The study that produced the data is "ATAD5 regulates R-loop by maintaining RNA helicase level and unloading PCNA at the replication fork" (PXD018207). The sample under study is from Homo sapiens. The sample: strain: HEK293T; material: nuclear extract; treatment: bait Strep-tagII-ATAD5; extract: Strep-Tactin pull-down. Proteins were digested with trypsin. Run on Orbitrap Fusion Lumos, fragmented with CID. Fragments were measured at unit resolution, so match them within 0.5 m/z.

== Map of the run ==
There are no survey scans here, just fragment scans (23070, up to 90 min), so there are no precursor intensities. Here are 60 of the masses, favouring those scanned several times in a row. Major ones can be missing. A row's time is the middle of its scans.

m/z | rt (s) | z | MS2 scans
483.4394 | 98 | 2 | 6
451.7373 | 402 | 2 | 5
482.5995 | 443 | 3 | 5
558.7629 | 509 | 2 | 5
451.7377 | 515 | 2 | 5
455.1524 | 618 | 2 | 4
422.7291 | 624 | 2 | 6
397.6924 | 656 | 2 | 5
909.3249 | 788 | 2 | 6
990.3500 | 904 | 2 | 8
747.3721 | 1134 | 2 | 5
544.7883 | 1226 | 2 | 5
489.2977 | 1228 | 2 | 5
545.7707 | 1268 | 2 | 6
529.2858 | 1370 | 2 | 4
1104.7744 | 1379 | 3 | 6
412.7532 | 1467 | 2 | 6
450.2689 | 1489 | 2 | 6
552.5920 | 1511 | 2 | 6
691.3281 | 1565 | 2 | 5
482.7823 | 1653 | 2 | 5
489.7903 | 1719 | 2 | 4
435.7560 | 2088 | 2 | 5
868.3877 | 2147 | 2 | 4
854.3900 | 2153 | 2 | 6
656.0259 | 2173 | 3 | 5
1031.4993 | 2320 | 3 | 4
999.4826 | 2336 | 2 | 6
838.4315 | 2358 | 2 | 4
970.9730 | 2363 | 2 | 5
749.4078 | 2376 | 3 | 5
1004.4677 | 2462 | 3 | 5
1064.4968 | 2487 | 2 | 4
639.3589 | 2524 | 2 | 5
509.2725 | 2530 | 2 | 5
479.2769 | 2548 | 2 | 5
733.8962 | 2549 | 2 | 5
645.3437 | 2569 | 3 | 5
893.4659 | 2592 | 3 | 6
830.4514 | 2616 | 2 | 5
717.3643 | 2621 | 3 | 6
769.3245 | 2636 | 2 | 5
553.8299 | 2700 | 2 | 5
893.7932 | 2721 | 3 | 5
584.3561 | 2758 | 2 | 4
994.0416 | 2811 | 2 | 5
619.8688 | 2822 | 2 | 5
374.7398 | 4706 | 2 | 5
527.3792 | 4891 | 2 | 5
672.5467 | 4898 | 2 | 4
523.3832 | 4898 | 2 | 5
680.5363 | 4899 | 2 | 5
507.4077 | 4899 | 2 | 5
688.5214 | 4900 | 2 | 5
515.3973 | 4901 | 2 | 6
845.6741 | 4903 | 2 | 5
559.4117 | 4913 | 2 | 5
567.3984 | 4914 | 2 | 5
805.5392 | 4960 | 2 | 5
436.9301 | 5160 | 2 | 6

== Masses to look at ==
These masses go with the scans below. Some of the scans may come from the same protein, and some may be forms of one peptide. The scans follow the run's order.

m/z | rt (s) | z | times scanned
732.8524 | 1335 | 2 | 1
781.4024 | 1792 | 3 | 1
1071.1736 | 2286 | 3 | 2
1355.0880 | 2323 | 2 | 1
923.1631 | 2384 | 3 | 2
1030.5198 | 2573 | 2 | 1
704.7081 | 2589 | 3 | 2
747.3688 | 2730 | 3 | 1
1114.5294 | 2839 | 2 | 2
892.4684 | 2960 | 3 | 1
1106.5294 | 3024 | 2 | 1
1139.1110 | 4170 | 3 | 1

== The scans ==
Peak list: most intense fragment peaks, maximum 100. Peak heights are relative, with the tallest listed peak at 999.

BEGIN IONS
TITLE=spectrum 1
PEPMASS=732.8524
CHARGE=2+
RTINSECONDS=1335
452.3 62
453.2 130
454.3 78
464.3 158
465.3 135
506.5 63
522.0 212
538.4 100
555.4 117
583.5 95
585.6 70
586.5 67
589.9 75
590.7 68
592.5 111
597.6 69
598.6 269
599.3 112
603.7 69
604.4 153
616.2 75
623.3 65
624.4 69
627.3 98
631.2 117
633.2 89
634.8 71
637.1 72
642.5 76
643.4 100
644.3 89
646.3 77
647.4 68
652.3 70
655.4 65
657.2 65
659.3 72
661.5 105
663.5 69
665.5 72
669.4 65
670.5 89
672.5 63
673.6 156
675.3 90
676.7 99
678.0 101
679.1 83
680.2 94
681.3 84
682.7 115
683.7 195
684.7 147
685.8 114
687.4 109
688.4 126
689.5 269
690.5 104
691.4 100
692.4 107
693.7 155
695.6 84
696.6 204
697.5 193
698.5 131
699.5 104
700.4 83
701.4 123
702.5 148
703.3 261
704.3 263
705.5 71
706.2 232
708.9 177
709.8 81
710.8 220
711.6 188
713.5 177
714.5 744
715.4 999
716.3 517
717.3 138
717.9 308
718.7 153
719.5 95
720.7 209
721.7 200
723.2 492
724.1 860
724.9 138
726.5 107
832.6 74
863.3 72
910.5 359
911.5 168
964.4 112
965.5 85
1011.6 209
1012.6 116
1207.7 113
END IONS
Proposed sequence: unassigned

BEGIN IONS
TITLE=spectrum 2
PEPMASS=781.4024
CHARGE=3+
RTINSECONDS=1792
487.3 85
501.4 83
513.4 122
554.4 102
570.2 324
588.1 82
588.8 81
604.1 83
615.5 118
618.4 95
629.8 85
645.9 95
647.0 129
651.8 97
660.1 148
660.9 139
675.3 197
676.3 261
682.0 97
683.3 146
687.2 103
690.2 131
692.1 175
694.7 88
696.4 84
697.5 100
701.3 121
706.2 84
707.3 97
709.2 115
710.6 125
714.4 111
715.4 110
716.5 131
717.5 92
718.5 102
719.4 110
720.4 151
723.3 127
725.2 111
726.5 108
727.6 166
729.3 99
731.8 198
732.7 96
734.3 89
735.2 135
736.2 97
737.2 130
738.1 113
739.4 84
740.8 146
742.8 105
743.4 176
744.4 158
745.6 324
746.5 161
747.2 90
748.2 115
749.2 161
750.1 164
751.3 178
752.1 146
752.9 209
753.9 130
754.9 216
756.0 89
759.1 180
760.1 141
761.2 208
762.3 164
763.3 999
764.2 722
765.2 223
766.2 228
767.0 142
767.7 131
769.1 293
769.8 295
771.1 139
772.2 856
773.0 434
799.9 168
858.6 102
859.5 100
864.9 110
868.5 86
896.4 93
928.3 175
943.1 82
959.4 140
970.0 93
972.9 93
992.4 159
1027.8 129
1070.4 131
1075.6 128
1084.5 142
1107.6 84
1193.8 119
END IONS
Proposed sequence: HKIIILDEADSM(ox)TDGAQQALR as its M+1 isotope (confidence 0.98)
Protein: Replication factor C subunit 2 (RFC2, P35250)
Fragment ions: 487.3 y4 | 615.5 y5 | 743.4 y7 | 858.6 y8 | 959.4 y9 | 754.9 y14^2 | 718.5 b6 | 618.4 b11^2 | 692.1 b12^2 | 799.9 b14^2

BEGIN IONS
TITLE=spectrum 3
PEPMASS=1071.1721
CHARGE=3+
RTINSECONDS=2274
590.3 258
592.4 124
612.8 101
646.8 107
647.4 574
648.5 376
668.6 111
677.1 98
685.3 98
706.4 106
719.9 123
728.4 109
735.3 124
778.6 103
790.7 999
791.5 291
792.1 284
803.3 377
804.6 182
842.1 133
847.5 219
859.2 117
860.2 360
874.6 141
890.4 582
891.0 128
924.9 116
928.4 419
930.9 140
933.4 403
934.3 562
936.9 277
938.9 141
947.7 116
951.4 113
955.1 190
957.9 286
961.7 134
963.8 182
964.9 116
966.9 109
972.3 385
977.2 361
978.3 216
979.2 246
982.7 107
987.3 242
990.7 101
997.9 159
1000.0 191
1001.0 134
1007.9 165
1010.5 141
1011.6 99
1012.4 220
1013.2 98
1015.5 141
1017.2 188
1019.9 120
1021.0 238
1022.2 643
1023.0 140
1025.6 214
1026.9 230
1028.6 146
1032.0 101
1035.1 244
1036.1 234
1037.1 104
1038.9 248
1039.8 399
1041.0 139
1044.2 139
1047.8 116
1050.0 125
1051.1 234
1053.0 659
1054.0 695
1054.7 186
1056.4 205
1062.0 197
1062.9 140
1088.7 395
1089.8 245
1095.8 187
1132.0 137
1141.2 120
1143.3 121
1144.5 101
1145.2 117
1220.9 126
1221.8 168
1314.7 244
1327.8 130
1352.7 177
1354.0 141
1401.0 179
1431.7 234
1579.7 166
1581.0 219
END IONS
Proposed sequence: unassigned

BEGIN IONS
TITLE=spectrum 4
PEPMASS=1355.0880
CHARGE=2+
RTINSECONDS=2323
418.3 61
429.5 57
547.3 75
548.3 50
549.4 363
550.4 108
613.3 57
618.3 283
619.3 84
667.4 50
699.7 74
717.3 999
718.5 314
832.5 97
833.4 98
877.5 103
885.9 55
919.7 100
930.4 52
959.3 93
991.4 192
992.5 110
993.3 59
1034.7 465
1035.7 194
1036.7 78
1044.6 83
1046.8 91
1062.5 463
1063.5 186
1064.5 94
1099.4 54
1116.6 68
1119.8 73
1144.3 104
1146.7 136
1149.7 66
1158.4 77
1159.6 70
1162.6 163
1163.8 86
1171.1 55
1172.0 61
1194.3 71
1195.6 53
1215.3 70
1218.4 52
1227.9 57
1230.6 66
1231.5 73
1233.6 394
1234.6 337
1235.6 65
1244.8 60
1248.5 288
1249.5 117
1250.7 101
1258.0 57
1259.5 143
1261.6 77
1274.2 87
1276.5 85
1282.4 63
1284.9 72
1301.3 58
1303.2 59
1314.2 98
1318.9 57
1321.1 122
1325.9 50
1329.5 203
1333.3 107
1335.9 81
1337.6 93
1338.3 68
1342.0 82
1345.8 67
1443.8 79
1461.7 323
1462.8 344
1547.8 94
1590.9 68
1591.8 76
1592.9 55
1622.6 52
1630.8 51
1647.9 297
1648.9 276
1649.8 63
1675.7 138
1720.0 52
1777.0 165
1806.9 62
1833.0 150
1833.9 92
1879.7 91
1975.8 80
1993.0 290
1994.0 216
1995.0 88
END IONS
Proposed sequence: (ac)-M(ox)EVEAVC(cam)GGAGEVEAQDSDPAPAFSK (confidence 0.99)
Protein: Replication factor C subunit 2 (RFC2, P35250)
Fragment ions: 549.4 y5 | 832.5 y8 | 919.7 y9 | 1034.7 y10 | 1162.6 y11 | 1233.6 y12 | 1461.7 y14 | 1590.9 y15 | 1647.9 y16 | 1833.0 y19 | 1993.0 y20 | 1046.8 y21^2 | 1146.7 y23^2 | 418.3 b3 | 547.3 b4 | 618.3 b5 | 717.3 b6 | 877.5 b7 | 991.4 b9 | 1062.5 b10 | 1248.5 b12 | 1547.8 b15 | 1675.7 b16 | 1443.8 y14-18 | 1630.8 y16-17 | 1044.6 b10-18 | 1230.6 b12-18 | 1231.5 b12-17 | 1975.8 b19-17 or y20-17 | 550.4 y5+i | 619.3 b5+i | 718.5 b6+i | 992.5 b9+i | 1035.7 y10+i | 1063.5 b10+i | 1163.8 y11+i | 1234.6 y12+i | 1249.5 b12+i | 1462.8 y14+i | 1591.8 y15+i | 1648.9 y16+i | 1833.9 y19+i | 1994.0 y20+i

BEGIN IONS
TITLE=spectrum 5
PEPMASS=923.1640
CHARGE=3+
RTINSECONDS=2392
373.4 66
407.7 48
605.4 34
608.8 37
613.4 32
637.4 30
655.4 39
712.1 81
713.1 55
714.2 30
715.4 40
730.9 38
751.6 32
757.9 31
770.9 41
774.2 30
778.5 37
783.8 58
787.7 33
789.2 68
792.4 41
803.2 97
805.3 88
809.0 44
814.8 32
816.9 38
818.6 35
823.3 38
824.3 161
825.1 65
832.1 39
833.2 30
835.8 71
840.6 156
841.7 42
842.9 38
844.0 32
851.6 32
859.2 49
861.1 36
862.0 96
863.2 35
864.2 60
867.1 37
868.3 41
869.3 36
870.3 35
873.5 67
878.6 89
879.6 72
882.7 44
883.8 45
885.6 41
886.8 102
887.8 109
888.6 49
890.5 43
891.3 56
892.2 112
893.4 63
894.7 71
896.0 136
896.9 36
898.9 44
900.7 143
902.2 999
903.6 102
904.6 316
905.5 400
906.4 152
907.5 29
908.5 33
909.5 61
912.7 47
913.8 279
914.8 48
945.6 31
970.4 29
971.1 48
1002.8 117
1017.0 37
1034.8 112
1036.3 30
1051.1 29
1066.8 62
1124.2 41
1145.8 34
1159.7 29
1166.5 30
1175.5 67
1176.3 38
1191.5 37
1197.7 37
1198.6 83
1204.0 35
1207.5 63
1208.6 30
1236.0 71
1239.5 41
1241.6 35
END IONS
Proposed sequence: ALLGPALKDAM(ox)LELNASNDRGIDVVR (confidence 0.90)
Protein: Replication factor C subunit 2 (RFC2, P35250)
Fragment ions: 1002.8 y18^2 | 805.3 y22^3 | 824.3 y23^3 | 862.0 y24^3 | 900.7 y16-18^2

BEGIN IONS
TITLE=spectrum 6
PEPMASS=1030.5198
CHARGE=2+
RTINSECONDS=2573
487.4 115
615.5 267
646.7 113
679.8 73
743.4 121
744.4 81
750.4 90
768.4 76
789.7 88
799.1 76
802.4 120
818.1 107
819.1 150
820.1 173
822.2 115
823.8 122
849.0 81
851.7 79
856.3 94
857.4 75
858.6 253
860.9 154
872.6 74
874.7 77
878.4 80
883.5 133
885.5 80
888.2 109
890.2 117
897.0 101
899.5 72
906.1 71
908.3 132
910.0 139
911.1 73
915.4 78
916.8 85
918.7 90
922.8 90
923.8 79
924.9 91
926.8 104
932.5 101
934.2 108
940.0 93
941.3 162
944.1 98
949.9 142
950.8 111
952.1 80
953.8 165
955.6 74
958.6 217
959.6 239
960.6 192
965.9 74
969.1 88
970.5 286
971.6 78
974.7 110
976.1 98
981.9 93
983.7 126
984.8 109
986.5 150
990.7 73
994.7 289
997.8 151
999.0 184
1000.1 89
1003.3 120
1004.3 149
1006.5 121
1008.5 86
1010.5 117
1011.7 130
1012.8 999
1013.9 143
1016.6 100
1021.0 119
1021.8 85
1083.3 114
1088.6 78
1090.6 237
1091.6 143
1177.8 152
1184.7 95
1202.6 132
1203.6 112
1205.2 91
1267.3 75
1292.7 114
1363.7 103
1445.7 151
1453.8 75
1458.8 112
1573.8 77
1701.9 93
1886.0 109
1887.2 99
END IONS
Proposed sequence: IIILDEADSMTDGAQQALR (confidence 0.99)
Protein: Replication factor C subunit 2 (RFC2, P35250)
Fragment ions: 487.4 y4 | 615.5 y5 | 743.4 y7 | 858.6 y8 | 959.6 y9 | 1090.6 y10 | 1177.8 y11 | 1292.7 y12 | 1363.7 y13 | 883.5 b8 | 970.5 b9 | 1202.6 b11 | 1445.7 b14 | 1573.8 b15 | 1701.9 b16 | 1886.0 b18 | 750.4 b7-18 | 1184.7 b11-18 | 971.6 b9+i | 1091.6 y10+i | 1203.6 b11+i | 1887.2 b18+i

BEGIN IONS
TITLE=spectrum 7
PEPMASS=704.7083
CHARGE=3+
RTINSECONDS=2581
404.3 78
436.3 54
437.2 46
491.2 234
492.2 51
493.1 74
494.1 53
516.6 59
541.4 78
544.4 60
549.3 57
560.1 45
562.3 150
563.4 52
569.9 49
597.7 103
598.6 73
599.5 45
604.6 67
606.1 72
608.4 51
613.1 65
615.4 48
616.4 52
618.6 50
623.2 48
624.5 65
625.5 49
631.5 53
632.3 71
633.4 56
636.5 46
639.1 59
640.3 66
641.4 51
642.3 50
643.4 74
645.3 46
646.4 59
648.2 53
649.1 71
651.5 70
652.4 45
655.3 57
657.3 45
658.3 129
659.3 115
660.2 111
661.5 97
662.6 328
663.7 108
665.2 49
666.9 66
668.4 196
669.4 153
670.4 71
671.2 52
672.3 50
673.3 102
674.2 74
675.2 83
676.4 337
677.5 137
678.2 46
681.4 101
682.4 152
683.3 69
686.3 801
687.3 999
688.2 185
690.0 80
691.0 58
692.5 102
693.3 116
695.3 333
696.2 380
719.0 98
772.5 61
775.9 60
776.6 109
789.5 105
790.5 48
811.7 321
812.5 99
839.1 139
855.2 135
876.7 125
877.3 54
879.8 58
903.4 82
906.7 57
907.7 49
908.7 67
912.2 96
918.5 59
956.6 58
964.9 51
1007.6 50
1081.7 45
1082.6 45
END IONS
Proposed sequence: ALLGPALKDAMLELNASNDR (confidence 0.99)
Protein: Replication factor C subunit 2 (RFC2, P35250)
Fragment ions: 404.3 y3 | 491.2 y4 | 562.3 y5 | 676.4 y6 | 789.5 y7 | 918.5 y8 | 681.4 y19^3 | 636.5 b7 | 1081.7 b11 | 662.6 b13^2 | 719.0 b14^2 | 811.7 b16^2 | 855.2 b17^2 | 912.2 b18^2 | 658.3 y6-18 | 492.2 y4+i | 563.4 y5+i | 677.5 y6+i | 790.5 y7+i

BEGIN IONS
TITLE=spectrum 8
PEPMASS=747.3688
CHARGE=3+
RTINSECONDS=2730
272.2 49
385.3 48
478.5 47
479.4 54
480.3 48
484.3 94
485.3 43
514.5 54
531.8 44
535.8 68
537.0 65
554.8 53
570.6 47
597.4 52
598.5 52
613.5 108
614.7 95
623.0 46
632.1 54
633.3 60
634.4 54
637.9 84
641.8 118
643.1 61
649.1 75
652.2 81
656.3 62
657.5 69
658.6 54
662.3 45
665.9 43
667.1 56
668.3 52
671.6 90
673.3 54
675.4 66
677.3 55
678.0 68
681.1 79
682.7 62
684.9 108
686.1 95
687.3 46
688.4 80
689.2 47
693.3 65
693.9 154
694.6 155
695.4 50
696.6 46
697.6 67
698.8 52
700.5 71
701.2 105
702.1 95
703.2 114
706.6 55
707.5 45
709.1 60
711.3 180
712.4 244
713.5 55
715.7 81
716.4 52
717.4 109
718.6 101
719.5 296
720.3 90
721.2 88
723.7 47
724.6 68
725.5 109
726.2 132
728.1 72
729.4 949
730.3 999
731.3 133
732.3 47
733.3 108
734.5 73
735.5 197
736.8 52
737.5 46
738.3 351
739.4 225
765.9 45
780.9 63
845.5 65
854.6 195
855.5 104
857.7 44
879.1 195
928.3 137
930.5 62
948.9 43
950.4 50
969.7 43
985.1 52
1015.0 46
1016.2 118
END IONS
Proposed sequence: unknown

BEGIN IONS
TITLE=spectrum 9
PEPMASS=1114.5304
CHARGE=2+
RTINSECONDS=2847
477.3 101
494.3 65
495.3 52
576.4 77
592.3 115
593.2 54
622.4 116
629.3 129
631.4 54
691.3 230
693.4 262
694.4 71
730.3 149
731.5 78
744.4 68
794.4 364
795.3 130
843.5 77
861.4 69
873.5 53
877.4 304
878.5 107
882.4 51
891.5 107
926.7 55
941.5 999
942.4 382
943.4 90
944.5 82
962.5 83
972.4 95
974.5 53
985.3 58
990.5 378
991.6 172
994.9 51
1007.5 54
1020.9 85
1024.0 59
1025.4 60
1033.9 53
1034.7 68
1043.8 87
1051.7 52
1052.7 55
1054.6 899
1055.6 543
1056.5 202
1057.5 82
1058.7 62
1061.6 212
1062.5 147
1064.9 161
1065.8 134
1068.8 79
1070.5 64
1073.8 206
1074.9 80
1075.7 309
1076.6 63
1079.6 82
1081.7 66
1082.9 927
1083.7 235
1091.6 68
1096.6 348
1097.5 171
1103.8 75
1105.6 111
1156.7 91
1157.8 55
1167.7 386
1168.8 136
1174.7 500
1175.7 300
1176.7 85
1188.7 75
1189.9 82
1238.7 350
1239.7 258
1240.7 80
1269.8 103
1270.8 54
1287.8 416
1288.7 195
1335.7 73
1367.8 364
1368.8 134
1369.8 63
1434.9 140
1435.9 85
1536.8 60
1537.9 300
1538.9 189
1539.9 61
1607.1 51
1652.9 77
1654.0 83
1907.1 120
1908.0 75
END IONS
Proposed sequence: VPYTDDGLEAIIFTAQGDM(ox)R (confidence 0.99)
Protein: Replication factor C subunit 2 (RFC2, P35250)
Fragment ions: 494.3 y4 | 622.4 y5 | 693.4 y6 | 794.4 y7 | 941.5 y8 | 1054.6 y9 | 1167.7 y10 | 1238.7 y11 | 1367.8 y12 | 1537.9 y14 | 1652.9 y15 | 576.4 b5 | 691.3 b6 | 861.4 b8 | 990.5 b9 | 1061.6 b10 | 1174.7 b11 | 1287.8 b12 | 1434.9 b13 | 1907.1 b18 | 477.3 y4-17 | 1007.5 y18-18^2 | 730.3 b7-18 | 843.5 b8-18 | 972.4 b9-18 | 1156.7 b11-18 | 1269.8 b12-18 | 962.5 a9 | 1105.6 prec-18^2 | 694.4 y6+i | 731.5 b7-18+i | 795.3 y7+i | 942.4 y8+i | 991.6 b9+i | 1055.6 y9+i | 1062.5 b10+i | 1157.8 b11-18+i | 1168.8 y10+i | 1175.7 b11+i | 1239.7 y11+i | 1270.8 b12-18+i | 1288.7 b12+i | 1368.8 y12+i | 1435.9 b13+i | 1538.9 y14+i | 1654.0 y15+i | 1908.0 b18+i

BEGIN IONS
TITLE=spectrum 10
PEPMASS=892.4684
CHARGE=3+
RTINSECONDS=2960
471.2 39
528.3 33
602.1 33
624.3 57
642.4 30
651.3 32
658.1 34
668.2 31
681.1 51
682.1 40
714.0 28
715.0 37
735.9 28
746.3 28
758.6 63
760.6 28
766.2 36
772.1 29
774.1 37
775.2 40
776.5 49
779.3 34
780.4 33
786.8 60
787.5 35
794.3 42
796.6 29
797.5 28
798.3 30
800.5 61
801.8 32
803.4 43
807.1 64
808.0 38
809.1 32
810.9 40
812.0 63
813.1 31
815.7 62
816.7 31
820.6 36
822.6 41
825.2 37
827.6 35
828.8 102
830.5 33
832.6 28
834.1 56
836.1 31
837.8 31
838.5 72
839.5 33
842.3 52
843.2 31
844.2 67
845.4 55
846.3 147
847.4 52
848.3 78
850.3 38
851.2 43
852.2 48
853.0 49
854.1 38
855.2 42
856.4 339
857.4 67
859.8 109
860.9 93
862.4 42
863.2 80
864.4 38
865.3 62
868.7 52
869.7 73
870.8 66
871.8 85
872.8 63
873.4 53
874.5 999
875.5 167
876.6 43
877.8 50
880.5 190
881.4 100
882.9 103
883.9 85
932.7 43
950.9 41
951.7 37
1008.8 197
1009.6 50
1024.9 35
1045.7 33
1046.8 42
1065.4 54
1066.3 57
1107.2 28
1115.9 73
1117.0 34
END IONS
Proposed sequence: TDNTVPFKTPSNEMTPVTIDLVKK (confidence 0.90)
Protein: PAX3- and PAX7-binding protein 1 (PAXBP1, Q9Y5B6)
Fragment ions: 871.8 b16-18^2

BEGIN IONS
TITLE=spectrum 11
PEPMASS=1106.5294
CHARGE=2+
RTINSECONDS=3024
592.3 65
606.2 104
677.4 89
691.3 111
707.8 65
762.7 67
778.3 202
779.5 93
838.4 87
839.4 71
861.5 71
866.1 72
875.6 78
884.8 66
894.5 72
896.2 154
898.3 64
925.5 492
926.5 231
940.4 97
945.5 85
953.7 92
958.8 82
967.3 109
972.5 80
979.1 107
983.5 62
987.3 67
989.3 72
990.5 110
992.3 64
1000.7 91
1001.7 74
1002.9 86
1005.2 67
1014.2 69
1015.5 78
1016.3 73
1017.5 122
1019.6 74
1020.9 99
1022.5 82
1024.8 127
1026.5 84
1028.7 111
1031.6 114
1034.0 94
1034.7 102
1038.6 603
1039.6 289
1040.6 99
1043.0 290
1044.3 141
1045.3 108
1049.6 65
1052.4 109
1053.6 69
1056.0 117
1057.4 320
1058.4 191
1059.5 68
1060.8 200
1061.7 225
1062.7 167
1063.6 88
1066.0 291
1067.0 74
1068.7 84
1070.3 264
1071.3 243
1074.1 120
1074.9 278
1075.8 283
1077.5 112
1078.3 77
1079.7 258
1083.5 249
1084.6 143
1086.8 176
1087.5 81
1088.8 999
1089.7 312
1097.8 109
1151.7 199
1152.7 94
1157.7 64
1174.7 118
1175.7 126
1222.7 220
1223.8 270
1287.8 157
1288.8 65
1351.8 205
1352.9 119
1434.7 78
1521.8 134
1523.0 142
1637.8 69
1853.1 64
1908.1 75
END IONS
Relative to scan 9, the neutral mass is about 16.00 Da lighter. Shared peaks include scan 9's b6, b8, b9, b10, b11, b12 and b13. Moved by the same mass: that scan's y5 to 606.2, y6 to 677.4, y7 to 778.3, y8 to 925.5, y9 to 1038.6.
Proposed sequence: VPYTDDGLEAIIFTAQGDMR (confidence 0.99)
Protein: Replication factor C subunit 2 (RFC2, P35250)
Fragment ions: 606.2 y5 | 677.4 y6 | 778.3 y7 | 925.5 y8 | 1038.6 y9 | 1151.7 y10 | 1222.7 y11 | 1351.8 y12 | 1521.8 y14 | 1853.1 y17 | 1057.4 y19^2 | 691.3 b6 | 861.5 b8 | 990.5 b9 | 1061.7 b10 | 1174.7 b11 | 1287.8 b12 | 1434.7 b13 | 972.5 b9-18 | 1157.7 b11-17 | 1097.8 prec-18^2 | 926.5 y8+i | 1039.6 y9+i | 1062.7 b10+i | 1152.7 y10+i | 1288.8 b12+i | 1352.9 y12+i | 1523.0 y14+i

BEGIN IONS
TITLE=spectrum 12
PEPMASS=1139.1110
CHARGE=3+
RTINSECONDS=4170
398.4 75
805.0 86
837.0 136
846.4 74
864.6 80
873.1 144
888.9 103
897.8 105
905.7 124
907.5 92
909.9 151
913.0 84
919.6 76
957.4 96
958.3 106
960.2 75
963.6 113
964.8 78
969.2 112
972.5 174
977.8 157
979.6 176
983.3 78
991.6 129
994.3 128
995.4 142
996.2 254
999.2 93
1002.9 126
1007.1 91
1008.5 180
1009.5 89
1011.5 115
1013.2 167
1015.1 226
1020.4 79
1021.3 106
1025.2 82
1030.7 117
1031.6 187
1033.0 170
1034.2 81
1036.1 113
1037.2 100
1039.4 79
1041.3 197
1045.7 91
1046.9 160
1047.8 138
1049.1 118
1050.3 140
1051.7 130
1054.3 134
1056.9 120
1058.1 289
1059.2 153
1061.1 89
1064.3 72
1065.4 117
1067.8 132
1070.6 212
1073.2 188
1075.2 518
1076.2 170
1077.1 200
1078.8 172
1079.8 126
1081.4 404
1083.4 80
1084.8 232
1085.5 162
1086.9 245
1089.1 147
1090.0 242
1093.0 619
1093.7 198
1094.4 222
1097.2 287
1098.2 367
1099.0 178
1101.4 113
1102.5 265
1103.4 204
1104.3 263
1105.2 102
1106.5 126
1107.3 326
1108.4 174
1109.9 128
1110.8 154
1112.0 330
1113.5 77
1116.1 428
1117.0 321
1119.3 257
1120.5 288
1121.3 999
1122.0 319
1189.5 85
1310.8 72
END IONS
Proposed sequence: MANNDSEDSGC(cam)GAADEGYGGPEEEEEAEGVPRS (confidence 0.60); else other (confidence 0.40)
Protein: Isoform 4 of Protein spire homolog 2 (SPIRE2, Q8WWL2-4) (or a close relative), if the peptide is right
Fragment ions: 1102.5 y10 | 1021.3 b10 | 1093.0 b22^2 | 1103.4 y10+i

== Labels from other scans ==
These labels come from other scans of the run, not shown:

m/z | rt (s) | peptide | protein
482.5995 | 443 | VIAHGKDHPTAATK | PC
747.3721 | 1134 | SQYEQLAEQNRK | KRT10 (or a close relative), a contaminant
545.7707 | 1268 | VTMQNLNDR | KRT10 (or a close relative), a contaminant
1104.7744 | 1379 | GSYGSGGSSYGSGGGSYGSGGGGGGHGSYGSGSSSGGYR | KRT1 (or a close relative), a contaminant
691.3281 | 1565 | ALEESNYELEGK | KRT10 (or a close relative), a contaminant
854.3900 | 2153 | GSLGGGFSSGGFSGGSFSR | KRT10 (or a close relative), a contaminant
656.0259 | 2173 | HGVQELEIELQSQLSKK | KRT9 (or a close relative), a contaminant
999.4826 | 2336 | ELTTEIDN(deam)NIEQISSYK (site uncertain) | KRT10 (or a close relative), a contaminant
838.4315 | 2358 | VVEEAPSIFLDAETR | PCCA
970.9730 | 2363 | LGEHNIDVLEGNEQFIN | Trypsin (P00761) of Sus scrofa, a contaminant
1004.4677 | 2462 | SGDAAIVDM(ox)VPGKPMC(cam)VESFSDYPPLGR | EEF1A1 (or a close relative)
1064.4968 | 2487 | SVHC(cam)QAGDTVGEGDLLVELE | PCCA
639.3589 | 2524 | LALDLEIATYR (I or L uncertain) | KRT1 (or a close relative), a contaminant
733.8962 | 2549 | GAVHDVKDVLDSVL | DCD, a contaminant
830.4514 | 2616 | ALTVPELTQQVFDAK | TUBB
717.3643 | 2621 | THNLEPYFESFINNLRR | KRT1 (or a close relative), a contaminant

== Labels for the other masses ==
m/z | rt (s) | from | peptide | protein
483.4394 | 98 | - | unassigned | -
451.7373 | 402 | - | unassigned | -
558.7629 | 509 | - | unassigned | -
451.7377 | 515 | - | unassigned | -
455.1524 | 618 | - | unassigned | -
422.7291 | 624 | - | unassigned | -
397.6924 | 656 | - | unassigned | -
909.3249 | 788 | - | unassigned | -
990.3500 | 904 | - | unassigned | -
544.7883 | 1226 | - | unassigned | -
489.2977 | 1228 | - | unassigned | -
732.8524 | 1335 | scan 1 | unassigned | -
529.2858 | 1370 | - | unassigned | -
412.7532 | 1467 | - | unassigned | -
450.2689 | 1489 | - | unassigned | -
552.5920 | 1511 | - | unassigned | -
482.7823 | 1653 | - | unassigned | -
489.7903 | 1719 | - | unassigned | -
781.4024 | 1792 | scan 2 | HKIIILDEADSM(ox)TDGAQQALR as its M+1 isotope | RFC2
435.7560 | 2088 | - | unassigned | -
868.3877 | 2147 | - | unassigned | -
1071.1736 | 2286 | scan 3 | unassigned | -
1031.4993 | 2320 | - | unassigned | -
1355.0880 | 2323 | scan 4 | (ac)-M(ox)EVEAVC(cam)GGAGEVEAQDSDPAPAFSK | RFC2
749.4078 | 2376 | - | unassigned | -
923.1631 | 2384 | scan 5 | ALLGPALKDAM(ox)LELNASNDRGIDVVR | RFC2
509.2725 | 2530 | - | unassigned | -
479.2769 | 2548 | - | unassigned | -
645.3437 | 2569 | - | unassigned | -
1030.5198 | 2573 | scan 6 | IIILDEADSMTDGAQQALR | RFC2
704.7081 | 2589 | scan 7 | ALLGPALKDAMLELNASNDR | RFC2
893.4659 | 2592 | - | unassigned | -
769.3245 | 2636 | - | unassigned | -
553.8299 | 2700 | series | probably an ethoxylated polymer, in a series with steps of C2H4O | -
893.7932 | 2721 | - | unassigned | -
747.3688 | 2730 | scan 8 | unassigned | -
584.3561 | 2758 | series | probably an ethoxylated polymer, in a series with steps of C2H4O | -
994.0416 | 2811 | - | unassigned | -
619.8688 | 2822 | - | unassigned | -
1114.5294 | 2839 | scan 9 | VPYTDDGLEAIIFTAQGDM(ox)R | RFC2
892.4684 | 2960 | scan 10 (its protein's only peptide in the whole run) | TDNTVPFKTPSNEMTPVTIDLVKK | PAXBP1 (rests on one peptide)
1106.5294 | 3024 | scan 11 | VPYTDDGLEAIIFTAQGDMR | RFC2
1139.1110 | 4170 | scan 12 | MANNDSEDSGC(cam)GAADEGYGGPEEEEEAEGVPRS (uncertain) | SPIRE2 (or a close relative), if the peptide is right
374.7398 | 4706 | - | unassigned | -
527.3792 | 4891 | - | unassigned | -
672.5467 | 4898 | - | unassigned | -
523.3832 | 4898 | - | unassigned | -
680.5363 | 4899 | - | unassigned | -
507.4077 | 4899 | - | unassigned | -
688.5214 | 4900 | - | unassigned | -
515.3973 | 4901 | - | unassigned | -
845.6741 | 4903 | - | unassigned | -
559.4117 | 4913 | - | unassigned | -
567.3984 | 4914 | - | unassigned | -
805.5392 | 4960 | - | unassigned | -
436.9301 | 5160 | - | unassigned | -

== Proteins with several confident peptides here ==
- Scans 2, 4, 5, 6, 7, 9 and 11: 6 peptides of Replication factor C subunit 2 (RFC2, P35250). These scans cover residues 1-26, 92-117, 135-155 and 211-230 of its 354 residues.